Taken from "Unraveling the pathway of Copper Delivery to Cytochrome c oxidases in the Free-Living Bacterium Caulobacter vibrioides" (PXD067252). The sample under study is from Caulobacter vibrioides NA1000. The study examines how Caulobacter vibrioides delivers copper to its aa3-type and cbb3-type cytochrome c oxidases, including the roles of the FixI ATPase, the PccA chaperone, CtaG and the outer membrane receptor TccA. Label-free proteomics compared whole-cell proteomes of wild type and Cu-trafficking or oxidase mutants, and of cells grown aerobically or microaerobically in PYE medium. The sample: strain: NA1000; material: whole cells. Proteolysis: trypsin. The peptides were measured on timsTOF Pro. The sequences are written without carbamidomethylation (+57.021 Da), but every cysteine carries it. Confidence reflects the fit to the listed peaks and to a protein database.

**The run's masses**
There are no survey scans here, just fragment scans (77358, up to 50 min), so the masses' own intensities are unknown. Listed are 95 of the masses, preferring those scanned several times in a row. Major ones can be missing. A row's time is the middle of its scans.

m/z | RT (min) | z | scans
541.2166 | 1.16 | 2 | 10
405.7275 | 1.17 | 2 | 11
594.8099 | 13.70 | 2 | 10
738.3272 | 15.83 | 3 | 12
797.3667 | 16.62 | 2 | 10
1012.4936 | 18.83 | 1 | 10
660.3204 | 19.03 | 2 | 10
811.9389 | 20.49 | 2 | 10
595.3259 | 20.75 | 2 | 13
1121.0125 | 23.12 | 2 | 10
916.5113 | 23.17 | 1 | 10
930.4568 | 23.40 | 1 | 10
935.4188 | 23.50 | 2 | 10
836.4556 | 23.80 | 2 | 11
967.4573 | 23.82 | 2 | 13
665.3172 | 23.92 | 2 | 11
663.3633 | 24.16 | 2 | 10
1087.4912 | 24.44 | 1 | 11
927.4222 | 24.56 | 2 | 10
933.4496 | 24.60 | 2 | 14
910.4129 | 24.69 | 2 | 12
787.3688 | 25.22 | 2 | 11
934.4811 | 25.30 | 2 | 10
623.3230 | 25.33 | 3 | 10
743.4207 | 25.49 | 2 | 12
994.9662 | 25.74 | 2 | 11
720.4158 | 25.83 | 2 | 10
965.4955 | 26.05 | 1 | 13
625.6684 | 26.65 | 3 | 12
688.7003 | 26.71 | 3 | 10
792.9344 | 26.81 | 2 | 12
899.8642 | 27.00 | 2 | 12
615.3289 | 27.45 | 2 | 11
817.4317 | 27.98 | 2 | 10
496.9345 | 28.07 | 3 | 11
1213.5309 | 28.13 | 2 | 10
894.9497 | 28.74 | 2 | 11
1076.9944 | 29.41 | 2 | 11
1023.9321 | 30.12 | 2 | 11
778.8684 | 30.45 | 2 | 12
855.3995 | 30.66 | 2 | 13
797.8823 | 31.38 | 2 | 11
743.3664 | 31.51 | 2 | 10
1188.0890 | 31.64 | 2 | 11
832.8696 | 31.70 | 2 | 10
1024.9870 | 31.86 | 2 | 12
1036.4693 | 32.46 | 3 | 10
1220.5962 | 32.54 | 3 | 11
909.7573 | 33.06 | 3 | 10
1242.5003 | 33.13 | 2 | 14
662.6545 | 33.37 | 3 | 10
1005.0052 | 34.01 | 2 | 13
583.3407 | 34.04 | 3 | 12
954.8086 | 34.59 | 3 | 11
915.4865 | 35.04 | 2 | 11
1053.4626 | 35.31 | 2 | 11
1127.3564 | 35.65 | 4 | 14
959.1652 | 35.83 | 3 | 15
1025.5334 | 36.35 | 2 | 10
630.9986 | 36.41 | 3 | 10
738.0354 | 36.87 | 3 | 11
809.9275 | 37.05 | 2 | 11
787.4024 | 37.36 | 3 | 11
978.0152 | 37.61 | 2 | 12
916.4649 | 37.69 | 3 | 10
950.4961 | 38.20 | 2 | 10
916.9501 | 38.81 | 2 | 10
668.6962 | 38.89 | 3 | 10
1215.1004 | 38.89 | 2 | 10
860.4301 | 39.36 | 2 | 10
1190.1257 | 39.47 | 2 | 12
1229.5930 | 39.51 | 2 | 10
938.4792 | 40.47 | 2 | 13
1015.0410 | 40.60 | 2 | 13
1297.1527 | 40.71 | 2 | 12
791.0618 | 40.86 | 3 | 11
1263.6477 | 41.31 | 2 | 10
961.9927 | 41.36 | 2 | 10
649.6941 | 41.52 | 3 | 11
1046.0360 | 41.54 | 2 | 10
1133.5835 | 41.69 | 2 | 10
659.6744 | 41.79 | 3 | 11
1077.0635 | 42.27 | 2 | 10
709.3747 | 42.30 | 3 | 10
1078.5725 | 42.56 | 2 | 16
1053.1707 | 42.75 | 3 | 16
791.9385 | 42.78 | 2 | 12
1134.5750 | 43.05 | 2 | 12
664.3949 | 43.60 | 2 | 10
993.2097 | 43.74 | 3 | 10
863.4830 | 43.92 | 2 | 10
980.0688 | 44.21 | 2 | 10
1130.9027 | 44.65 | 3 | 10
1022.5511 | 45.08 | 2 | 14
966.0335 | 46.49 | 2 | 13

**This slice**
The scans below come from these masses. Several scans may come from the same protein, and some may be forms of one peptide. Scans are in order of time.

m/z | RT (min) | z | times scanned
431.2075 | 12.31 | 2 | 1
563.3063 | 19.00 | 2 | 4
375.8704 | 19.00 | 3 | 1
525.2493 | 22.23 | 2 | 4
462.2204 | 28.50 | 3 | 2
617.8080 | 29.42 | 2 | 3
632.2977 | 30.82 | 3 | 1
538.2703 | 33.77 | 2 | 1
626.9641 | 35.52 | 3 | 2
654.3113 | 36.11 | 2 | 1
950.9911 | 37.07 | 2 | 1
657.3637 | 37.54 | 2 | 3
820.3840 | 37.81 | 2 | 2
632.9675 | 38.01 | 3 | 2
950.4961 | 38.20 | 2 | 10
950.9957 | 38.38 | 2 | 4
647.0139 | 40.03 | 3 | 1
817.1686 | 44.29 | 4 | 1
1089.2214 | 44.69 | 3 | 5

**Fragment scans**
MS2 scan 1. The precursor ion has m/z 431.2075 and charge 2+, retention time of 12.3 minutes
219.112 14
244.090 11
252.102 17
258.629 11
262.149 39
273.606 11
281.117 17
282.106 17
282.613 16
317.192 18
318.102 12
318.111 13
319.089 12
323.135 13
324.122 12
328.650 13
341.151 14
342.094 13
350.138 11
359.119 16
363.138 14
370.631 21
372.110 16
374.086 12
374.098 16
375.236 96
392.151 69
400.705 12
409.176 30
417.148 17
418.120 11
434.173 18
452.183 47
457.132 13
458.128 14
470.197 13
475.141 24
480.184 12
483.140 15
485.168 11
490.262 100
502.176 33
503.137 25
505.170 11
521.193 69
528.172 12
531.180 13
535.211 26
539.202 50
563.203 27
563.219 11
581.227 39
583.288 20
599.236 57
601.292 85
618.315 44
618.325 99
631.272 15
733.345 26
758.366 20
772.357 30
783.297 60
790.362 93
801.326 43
Top candidate: AGDQDLSR
Confidence: secure, 99%
Matched peaks:
ion	m/z
y2	262.149
y3	375.236
y4	490.262
y5	618.325
y6	733.345
y7	790.362
b3	244.090
y5-NH3	601.292
y7-H2O	772.357
int(DQD)	359.119

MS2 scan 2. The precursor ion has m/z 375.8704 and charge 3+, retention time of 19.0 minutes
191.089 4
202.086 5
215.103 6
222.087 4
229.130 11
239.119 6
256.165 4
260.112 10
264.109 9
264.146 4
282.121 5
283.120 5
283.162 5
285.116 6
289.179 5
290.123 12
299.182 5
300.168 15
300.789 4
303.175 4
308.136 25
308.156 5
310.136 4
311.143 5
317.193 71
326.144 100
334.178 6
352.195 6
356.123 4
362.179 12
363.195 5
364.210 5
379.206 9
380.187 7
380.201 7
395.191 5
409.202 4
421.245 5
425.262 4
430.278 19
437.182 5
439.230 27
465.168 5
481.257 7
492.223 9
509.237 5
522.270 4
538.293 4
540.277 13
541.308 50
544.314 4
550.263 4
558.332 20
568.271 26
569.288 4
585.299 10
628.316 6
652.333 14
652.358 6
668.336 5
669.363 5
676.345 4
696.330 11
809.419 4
Top candidate: STHIEQIAAR
Confidence: secure, 99%
Matched peaks:
ion	m/z
y3	317.193
y4	430.278
y5	558.332
b3	326.144
b4	439.230
b5	568.271
b6	696.330
b7	809.419
y2-NH3	229.130
y3-H2O	299.182
y3-NH3	300.168
y5-NH3	541.308
y6-H2O	669.363
b3-H2O	308.136
b5-H2O	550.263
a5	540.277
a6	668.336
int(IAA)	256.165
int(THI)	352.195

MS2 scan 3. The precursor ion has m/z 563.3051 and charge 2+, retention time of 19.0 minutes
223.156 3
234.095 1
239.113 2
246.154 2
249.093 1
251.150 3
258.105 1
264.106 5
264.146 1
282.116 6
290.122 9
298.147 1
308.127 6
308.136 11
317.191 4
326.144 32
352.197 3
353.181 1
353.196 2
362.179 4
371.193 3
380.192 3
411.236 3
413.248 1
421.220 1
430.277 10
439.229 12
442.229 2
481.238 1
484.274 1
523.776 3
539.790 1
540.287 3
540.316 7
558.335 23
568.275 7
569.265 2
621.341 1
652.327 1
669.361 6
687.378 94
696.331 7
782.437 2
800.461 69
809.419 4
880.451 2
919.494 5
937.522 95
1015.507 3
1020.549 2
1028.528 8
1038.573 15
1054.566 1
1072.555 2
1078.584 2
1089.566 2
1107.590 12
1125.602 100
Same neutral mass as scan 2, in a different charge state and at about the same time. Shared peaks include that scan's b3, b4, b5, b6, b7, y3, y4 and y5.
Top candidate: STHIEQIAAR
Confidence: secure, 99%
Matched peaks:
ion	m/z
y2	246.154
y3	317.191
y4	430.277
y5	558.335
y6	687.378
y7	800.461
y8	937.522
y9	1038.573
b3	326.144
b4	439.229
b5	568.275
b6	696.331
b7	809.419
b8	880.451
y4-NH3	413.248
y6-H2O	669.361
y9-H2O	1020.549
b3-H2O	308.136
b4-H2O	421.220
a3	298.147
a4	411.236
precursor	1125.602
int(HI-CO)	223.156
int(TH)	239.113
int(HI)	251.150
int(THI)	352.197
int(IEQ-H2O)	353.181
int(HIE-H2O)	362.179
int(IEQ)	371.193
int(HIE)	380.192
int(EQIA)	442.229
int(THIE)	481.238
int(IEQI)	484.274

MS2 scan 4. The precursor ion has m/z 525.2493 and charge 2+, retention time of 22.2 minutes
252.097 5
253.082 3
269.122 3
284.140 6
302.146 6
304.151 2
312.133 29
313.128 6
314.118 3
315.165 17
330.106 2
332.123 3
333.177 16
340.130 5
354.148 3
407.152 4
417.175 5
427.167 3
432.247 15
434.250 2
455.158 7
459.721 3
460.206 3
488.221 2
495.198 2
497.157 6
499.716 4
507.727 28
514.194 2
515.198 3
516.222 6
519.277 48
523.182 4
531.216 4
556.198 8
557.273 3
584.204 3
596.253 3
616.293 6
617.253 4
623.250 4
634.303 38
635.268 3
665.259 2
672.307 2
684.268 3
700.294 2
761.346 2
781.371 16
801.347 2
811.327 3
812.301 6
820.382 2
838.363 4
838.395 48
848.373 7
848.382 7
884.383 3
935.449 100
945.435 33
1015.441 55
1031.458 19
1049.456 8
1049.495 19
Top candidate: NPGFDSVEGK
Confidence: secure, 99%
Matched peaks:
ion	m/z
y3	333.177
y4	432.247
y5	519.277
y6	634.303
y7	781.371
y8	838.395
y9	935.449
b3	269.122
b5	531.216
y3-H2O	315.165
y6-H2O	616.293
y8-H2O	820.382
b3-NH3	252.097
b5-NH3	514.194
b7-NH3	700.294
precursor	1049.495
int(PGFD)	417.175

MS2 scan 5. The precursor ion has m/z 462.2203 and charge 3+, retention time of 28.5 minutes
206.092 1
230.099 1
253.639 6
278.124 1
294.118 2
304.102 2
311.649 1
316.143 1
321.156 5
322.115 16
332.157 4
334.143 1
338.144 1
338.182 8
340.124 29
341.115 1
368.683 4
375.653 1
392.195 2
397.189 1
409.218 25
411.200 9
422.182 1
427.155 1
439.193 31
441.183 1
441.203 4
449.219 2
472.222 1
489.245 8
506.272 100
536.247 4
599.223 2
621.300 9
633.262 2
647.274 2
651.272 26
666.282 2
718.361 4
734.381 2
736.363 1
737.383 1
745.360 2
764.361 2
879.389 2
Top candidate: DSHVPDIDPAYR
Confidence: secure, 99%
Matched peaks:
ion	m/z
y2	338.182
y3	409.218
y4	506.272
y4++	253.639
y5	621.300
y6	734.381
b3	340.124
b4	439.193
b5	536.247
b6	651.272
b7	764.361
b8	879.389
y2-NH3	321.156
y3-NH3	392.195
y4-NH3	489.245
b3-H2O	322.115
b6-H2O	633.262
a4	411.200
a7	736.363

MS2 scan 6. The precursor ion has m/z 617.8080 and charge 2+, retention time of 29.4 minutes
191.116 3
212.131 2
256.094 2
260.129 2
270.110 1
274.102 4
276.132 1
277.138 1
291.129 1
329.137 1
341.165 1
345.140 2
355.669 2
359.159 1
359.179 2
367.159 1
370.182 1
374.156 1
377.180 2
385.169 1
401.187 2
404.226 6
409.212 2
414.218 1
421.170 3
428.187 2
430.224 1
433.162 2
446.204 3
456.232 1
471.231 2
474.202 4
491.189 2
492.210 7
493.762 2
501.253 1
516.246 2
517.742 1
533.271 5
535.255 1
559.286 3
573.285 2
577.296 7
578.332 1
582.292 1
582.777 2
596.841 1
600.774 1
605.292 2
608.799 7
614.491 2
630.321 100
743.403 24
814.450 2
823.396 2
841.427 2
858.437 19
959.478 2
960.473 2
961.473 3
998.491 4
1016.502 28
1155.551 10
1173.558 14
Top candidate: AFGTDLPESAAR
Confidence: secure, 99%
Matched peaks:
ion	m/z
y4	404.226
y5	533.271
y6	630.321
y7	743.403
y8	858.437
y9	959.478
y10	1016.502
y11++	582.292
b3	276.132
b4	377.180
b5	492.210
b6	605.292
y5-NH3	516.246
y9-H2O++	471.231
y10-H2O	998.491
y11-H2O++	573.285
b5-H2O	474.202
a2	191.116
a6	577.296
precursor-H2O++	608.799
int(GTD-H2O)	256.094
int(GTD)	274.102
int(ESAA)	359.159
int(PESA)	385.169
int(FGTD)	421.170

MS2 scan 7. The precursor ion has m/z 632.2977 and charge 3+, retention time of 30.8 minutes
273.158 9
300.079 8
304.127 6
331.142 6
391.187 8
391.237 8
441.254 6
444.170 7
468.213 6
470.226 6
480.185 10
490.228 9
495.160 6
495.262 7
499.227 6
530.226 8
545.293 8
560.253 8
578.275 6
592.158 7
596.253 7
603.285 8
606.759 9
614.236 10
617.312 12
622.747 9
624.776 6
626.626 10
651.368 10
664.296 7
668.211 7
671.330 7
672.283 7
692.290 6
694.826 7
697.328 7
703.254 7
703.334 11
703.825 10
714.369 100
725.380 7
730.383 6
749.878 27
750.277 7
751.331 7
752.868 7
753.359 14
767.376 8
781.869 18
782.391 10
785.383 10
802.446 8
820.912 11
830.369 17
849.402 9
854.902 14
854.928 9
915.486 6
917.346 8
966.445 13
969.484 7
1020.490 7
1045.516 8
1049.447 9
Top candidate: DAFGVDSDM(+15.99)KVPAFSHR
Confidence: probable, 90%
Matched peaks:
ion	m/z
y5	617.312
y6	714.369
y12++	703.334
y13++	752.868
y15++	854.902
b5	490.228
b7	692.290
y6-NH3	697.328
y12-CH4SO++	671.330
y12-NH3++	694.826
a7	664.296
precursor-NH3+++	626.626

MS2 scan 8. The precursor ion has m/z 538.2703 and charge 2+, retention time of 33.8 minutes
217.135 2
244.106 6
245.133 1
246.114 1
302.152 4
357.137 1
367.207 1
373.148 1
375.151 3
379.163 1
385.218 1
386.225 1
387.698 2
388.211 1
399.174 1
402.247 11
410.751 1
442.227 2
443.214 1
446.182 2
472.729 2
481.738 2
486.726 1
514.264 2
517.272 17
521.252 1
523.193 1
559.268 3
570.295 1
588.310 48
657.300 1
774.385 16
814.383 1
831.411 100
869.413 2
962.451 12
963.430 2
Top candidate: none found

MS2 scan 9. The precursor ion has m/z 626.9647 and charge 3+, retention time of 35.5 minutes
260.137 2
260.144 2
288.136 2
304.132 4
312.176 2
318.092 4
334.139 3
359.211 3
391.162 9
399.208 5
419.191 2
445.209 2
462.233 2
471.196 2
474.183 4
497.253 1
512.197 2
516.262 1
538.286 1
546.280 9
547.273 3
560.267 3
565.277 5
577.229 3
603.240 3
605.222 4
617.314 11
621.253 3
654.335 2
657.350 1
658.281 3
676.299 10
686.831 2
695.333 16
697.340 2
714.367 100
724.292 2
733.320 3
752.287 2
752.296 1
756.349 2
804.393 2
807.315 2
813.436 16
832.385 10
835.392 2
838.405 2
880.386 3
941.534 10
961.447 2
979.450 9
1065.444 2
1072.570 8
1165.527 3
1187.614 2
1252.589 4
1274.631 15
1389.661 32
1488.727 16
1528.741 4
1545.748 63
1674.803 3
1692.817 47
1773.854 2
Compared with scan 7, this peptide measures about 16.00 Da lighter. Recurring here: scan 7's y5 and y6. Moved by the same mass, divided by the ion's charge: scan 7's y12++ to 695.333.
Top candidate: DAFGVDSDMKVPAFSHR
Confidence: secure, 99%
Matched peaks:
ion	m/z
y2	312.176
y3	399.208
y4	546.280
y5	617.314
y6	714.367
y7	813.436
y8	941.534
y9	1072.570
y11	1274.631
y12	1389.661
y12++	695.333
y13	1488.727
y14	1545.748
y15	1692.817
b3	334.139
b4	391.162
b8	807.315
b11	1165.527
y6-NH3	697.340
y15-H2O	1674.803
y15-NH3++	838.405
int(MK)	260.144
int(DSD)	318.092
int(MKV)	359.211
int(FGVD)	419.191

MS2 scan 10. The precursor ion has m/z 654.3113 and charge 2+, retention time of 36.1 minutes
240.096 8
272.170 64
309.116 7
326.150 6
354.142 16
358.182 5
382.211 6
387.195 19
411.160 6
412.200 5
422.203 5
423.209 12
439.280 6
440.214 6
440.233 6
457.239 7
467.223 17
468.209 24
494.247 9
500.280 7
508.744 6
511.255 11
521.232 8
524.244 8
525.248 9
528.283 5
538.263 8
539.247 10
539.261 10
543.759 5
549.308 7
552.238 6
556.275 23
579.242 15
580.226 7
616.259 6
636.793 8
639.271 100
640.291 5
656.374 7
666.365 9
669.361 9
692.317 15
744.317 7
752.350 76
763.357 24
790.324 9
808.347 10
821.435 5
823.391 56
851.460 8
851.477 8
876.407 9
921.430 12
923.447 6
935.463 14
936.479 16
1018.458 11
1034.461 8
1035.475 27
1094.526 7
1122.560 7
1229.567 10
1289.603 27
Top candidate: unidentified

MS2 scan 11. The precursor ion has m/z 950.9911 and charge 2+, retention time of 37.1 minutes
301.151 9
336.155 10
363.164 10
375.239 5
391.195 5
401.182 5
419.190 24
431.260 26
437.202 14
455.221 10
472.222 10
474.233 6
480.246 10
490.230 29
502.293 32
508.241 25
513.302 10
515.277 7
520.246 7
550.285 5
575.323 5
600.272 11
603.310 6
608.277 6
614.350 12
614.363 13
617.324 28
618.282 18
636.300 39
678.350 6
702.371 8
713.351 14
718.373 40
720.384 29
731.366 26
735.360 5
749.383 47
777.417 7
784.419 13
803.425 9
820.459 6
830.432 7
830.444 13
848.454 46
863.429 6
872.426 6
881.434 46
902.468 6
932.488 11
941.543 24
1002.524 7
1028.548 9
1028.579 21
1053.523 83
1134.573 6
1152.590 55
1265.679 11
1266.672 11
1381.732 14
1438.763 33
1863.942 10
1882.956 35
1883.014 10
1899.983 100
Top candidate: AYTTAQLVTAYTN(+0.98)ANLGK
Confidence: secure, 98%
Matched peaks:
ion	m/z
y4	431.260
y5	502.293
y6	617.324
y7	718.373
y8	881.434
y10	1053.523
y11	1152.590
y12	1265.679
b3	336.155
b4	437.202
b5	508.241
b6	636.300
b7	749.383
b8	848.454
y8-H2O	863.429
y11-H2O	1134.573
b4-H2O	419.190
b5-H2O	490.230
b6-H2O	618.282
b7-H2O	731.366
b8-H2O	830.444
b10-H2O	1002.524
a5	480.246
a8	820.459
int(TAQ)	301.151
y12 M+1	1266.672

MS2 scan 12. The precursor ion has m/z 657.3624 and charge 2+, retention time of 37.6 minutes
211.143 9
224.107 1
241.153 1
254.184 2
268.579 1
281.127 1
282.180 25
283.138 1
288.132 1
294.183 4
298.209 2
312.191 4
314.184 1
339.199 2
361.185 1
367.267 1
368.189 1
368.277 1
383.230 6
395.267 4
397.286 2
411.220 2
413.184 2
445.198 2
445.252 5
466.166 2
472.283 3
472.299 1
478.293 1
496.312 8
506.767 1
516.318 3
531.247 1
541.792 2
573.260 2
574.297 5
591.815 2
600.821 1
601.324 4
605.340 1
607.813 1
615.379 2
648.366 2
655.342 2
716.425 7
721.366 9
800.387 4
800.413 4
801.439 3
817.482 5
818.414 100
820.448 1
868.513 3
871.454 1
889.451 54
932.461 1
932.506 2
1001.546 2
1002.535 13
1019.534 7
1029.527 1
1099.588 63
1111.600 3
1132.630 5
Top candidate: ITPLAPFEAQAR
Confidence: secure, 99%
Matched peaks:
ion	m/z
y4	445.252
y5	574.297
y6	721.366
y6++	361.185
y7	818.414
y8	889.451
y9	1002.535
y10	1099.588
y11++	600.821
b3	312.191
b5	496.312
y11-H2O++	591.815
b3-H2O	294.183
int(PL)	211.143
int(PLA)	282.180
int(TPLA)	383.230
int(PLAPFE)	655.342

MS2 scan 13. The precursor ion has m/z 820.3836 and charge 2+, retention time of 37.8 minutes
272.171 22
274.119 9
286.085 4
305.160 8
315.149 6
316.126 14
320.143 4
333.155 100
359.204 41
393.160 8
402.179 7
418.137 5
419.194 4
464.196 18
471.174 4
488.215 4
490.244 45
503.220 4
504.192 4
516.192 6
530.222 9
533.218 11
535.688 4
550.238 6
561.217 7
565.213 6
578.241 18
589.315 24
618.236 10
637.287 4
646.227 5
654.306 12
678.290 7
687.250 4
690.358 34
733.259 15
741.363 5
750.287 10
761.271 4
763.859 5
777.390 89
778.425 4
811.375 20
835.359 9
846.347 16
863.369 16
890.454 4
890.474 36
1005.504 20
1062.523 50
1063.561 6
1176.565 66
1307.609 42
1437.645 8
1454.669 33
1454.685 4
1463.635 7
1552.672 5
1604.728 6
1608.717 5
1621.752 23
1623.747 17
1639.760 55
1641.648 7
Top candidate: NAFMNGDISTVMSPR
Confidence: secure, 99%
Matched peaks:
ion	m/z
y2	272.171
y3	359.204
y4	490.244
y5	589.315
y6	690.358
y7	777.390
y8	890.474
y9	1005.504
y10	1062.523
y11	1176.565
y12	1307.609
y12++	654.306
y13	1454.669
b3	333.155
b4	464.196
b5	578.241
b7	750.287
b8	863.369
y13-NH3	1437.645
b3-H2O	315.149
b3-NH3	316.126
b5-NH3	561.217
b6-NH3	618.236
b7-NH3	733.259
b8-NH3	846.347
a3	305.160
precursor-H2O++	811.375
precursor	1639.760
int(FMN)	393.160
int(MNGD)	418.137
int(STVM)	419.194

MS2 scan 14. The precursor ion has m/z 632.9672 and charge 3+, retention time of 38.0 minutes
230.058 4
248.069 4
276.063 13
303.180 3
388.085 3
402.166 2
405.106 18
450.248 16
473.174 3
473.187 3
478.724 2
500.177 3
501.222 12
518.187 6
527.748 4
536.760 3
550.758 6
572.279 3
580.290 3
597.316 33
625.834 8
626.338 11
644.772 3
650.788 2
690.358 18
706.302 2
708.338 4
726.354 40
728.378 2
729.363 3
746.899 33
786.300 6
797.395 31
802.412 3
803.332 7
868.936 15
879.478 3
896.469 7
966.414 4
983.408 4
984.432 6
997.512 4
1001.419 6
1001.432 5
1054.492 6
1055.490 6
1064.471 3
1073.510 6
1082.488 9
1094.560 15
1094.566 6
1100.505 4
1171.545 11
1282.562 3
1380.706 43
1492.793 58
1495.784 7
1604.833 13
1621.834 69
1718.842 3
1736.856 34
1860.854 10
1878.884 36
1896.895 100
Top candidate: CDELERPTVAEFFQR
Confidence: secure, 99%
Matched peaks:
ion	m/z
y2	303.180
y3	450.248
y4	597.316
y5	726.354
y6	797.395
y7	896.469
y8	997.512
y9	1094.560
y10++	625.834
y11++	690.358
y12	1492.793
y12++	746.899
y13	1621.834
y14	1736.856
y14++	868.936
b2	276.063
b3	405.106
b4	518.187
b6	803.332
b6++	402.166
b8	1001.432
b8++	501.222
b9	1100.505
b9++	550.758
b10	1171.545
b11++	650.788
y4-NH3	580.290
y5-H2O	708.338
y13-NH3	1604.833
y13-H2O++	802.412
y14-H2O	1718.842
b4-H2O	500.177
b6-NH3	786.300
b8-H2O	983.408
b9-H2O	1082.488
b11-H2O	1282.562
a2	248.069
precursor	1896.895
y10++ M+1	626.338

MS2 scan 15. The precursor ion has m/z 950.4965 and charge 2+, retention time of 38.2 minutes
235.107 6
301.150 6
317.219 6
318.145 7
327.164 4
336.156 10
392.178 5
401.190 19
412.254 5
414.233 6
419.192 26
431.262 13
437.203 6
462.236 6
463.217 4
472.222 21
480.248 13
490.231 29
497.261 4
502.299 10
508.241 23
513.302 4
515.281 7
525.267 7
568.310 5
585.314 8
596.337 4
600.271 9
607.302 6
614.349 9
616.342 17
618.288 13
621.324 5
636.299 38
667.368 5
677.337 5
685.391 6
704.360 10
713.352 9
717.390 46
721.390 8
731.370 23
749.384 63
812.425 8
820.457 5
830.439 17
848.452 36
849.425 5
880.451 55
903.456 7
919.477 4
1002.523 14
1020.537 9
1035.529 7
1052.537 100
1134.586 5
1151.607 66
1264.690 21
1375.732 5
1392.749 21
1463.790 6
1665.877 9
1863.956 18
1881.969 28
Relative to scan 11, the neutral mass is about 0.99 Da lighter. Recurring here: that scan's b3, b4, b5, b6, b7, b8, y4 and y5. Shifted by that mass: scan 11's y6 to 616.342, y7 to 717.390, y8 to 880.451, y10 to 1052.537, y11 to 1151.607.
Top candidate: AYTTAQLVTAYTNANLGK
Confidence: secure, 99%
Matched peaks:
ion	m/z
y3	317.219
y4	431.262
y5	502.299
y6	616.342
y7	717.390
y8	880.451
y10	1052.537
y11	1151.607
y12	1264.690
y13	1392.749
y14	1463.790
y16	1665.877
b2	235.107
b3	336.156
b4	437.203
b5	508.241
b6	636.299
b7	749.384
b8	848.452
b10	1020.537
y4-NH3	414.233
y11-NH3	1134.586
y13-NH3	1375.732
b3-H2O	318.145
b4-H2O	419.192
b5-H2O	490.231
b6-H2O	618.288
b7-H2O	731.370
b8-H2O	830.439
b10-H2O	1002.523
a5	480.248
a7	721.390
a8	820.457
int(TAQ)	301.150
int(AQLV)	412.254

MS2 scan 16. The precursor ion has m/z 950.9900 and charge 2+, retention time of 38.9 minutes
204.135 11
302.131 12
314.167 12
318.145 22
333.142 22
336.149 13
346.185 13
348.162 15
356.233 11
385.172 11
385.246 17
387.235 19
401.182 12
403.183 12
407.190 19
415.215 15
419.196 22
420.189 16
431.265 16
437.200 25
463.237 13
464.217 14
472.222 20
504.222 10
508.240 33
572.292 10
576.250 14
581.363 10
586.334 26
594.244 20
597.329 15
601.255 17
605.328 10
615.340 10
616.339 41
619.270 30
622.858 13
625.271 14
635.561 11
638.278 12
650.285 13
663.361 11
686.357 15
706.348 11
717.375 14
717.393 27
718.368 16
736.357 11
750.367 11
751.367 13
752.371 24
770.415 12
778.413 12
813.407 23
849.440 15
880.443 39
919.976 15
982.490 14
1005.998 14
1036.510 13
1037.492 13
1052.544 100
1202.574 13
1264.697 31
The same precursor as scan 11, but 2 min later. A modification may sit on another residue here, which would move the fragments between the two sites. Shared peaks include scan 11's b3, b4, b5 and y4.
Top candidate: AYTTAQ(+0.98)LVTAYTNANLGK
Confidence: secure, 98%
Matched peaks:
ion	m/z
y2	204.135
y4	431.265
y6	616.339
y7	717.393
y8	880.443
y10	1052.544
y12	1264.697
b3	336.149
b4	437.200
b5	508.240
b7	750.367
b8	849.440
b3-H2O	318.145
b4-H2O	419.196
b6-H2O	619.270
int(LVTA)	385.246
int(TNAN)	401.182
int(TTAQ(+0.98))	403.183

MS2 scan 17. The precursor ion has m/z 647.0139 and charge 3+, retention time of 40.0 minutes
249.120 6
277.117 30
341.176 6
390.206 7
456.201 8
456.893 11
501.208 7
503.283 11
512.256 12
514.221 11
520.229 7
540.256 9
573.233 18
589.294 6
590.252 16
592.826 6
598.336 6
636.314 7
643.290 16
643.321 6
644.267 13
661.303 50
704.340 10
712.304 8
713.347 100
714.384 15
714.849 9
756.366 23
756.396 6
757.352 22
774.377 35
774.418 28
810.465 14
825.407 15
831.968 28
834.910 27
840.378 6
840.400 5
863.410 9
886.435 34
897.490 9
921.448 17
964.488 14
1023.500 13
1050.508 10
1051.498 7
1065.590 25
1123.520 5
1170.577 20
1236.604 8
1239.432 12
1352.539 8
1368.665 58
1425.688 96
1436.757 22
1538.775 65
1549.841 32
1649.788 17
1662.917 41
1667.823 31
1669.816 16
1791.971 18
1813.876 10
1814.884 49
Top candidate: FELLYAHPSAPPLGLGEK
Confidence: probable, 90%
Matched peaks:
ion	m/z
y8	810.465
y11	1065.590
y15	1549.841
y16	1662.917
y16++	831.968
y17	1791.971
b2	277.117
b3	390.206
b4	503.283
b13	1436.757
y12-H2O++	592.826
a2	249.120
Likely also present: QGFADAALFEIGPTFHGDKPADQR, charge 4, m/z 647.82; its peaks: b6 590.252, y6 714.384, b8 774.377, y8 886.435, b9 921.448, y9 1023.500, y12 1368.665, y13 1425.688, y14 1538.775, y16 1814.884

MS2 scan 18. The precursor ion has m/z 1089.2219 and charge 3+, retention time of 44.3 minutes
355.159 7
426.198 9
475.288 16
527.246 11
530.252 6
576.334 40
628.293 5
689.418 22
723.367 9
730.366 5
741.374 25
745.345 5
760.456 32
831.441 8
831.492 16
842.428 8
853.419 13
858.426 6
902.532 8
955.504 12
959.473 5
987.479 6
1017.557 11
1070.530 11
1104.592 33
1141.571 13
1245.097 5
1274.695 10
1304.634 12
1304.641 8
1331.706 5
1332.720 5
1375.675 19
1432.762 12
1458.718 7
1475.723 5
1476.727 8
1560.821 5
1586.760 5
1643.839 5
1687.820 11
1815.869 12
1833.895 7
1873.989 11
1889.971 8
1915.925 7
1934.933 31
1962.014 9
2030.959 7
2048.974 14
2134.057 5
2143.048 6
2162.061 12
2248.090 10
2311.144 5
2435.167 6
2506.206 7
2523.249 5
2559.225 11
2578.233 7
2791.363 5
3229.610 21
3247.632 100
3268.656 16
Top candidate: APDAATTLTLDAYATQTQTGGLSDAAALTNTLK
Confidence: secure, 99%
Matched peaks:
ion	m/z
y4	475.288
y5	576.334
y6	689.418
y7	760.456
y8	831.492
y9	902.532
y10	1017.557
y11	1104.592
y13	1274.695
y14	1331.706
y15	1432.762
y16	1560.821
y17++	831.441
y20	1962.014
y23	2311.144
b4	355.159
b5	426.198
b6	527.246
b7	628.293
b8	741.374
b9	842.428
b10	955.504
b11	1070.530
b12	1141.571
b13	1304.634
b14	1375.675
b15	1476.727
b18	1833.895
b19	1934.933
b21	2048.974
b22	2162.061
b25	2435.167
b26	2506.206
b29	2791.363
b8-H2O	723.367
b15-H2O	1458.718
b16-H2O	1586.760
b17-H2O	1687.820
b18-H2O	1815.869
b21-H2O	2030.959
b27-H2O	2559.225
a22	2134.057
y14 M+1	1332.720

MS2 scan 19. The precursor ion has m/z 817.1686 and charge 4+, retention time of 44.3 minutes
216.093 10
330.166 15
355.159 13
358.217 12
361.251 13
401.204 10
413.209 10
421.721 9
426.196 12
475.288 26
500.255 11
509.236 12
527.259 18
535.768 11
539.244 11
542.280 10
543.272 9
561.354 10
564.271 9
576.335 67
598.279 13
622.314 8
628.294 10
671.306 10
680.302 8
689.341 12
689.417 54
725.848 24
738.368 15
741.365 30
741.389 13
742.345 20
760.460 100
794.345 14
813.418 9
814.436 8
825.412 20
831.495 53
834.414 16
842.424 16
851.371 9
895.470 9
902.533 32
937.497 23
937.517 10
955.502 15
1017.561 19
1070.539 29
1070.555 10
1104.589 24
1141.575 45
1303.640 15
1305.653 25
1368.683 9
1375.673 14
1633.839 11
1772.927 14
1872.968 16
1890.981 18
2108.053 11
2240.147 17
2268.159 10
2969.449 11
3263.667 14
The same neutral mass as scan 18, at another charge and at about the same time. The peaks in common include scan 18's y4, y5, y6, y7, y8, y9, y10 and y11.
Top candidate: APDAATTLTLDAYATQTQTGGLSDAAALTNTLK
Confidence: secure, 99%
Matched peaks:
ion	m/z
y4	475.288
y5	576.335
y6	689.417
y7	760.460
y8	831.495
y9	902.533
y10	1017.561
y11	1104.589
y18++	895.470
y19	1890.981
b4	355.159
b5	426.196
b7	628.294
b9	842.424
b10	955.502
b11	1070.539
b12	1141.575
b14	1375.673
y19-H2O	1872.968
y21-NH3	2108.053
b6-H2O	509.236
b10-H2O	937.497
a9	814.436
int(TLD)	330.166
int(TLDA)	401.204

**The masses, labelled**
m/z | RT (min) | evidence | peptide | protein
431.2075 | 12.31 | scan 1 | AGDQDLSR | Heme:hemopexin-binding protein (A0A0H3C583)
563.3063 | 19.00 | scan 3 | STHIEQIAAR | Cobaltochelatase subunit CobS (A0A0H3CCB1)
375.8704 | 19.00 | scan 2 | STHIEQIAAR | Cobaltochelatase subunit CobS (A0A0H3CCB1)
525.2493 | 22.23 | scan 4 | NPGFDSVEGK | Cobaltochelatase subunit CobS (A0A0H3CCB1)
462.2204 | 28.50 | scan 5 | DSHVPDIDPAYR | Cobaltochelatase subunit CobS (A0A0H3CCB1)
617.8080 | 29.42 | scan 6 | AFGTDLPESAAR | Cobaltochelatase subunit CobS (A0A0H3CCB1)
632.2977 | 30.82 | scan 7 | DAFGVDSDM(+15.99)KVPAFSHR | Cobaltochelatase subunit CobS (A0A0H3CCB1)
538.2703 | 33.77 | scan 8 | unknown | -
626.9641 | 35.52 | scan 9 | DAFGVDSDMKVPAFSHR | Cobaltochelatase subunit CobS (A0A0H3CCB1)
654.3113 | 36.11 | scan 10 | unknown | -
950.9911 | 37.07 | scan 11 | AYTTAQLVTAYTN(+0.98)ANLGK | rsaA
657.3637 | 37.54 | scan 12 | ITPLAPFEAQAR | HD family metal-dependent phosphohydrolase (A0A0H3ICY6)
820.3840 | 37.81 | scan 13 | NAFMNGDISTVMSPR | Cobaltochelatase subunit CobS (A0A0H3CCB1)
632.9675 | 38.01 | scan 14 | CDELERPTVAEFFQR | Cobaltochelatase subunit CobS (A0A0H3CCB1)
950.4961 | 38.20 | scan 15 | AYTTAQLVTAYTNANLGK | rsaA
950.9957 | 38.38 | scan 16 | AYTTAQ(+0.98)LVTAYTNANLGK | rsaA
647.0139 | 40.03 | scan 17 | FELLYAHPSAPPLGLGEK | Heme:hemopexin-binding protein (A0A0H3C583)
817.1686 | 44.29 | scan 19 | APDAATTLTLDAYATQTQTGGLSDAAALTNTLK | rsaA
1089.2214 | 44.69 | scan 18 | APDAATTLTLDAYATQTQTGGLSDAAALTNTLK | rsaA

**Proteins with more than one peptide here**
- Scans 1 and 17: 2 peptides of Heme:hemopexin-binding protein (CCNA_00639, A0A0H3C583). These scans cover residues 357-364 and 493-510 of its 541 residues.
- Scans 2, 3, 4, 5, 6, 7, 9, 13 and 14: 7 peptides of Cobaltochelatase subunit CobS (CCNA_03115, A0A0H3CCB1). These scans cover residues 27-55, 85-94, 240-249, 264-278 and 306-332 of its 336 residues.
- Scans 11, 15, 16, 18 and 19: 2 peptides of S-layer protein (rsaA, P35828). These scans cover residues 2-52 of its 1026 residues.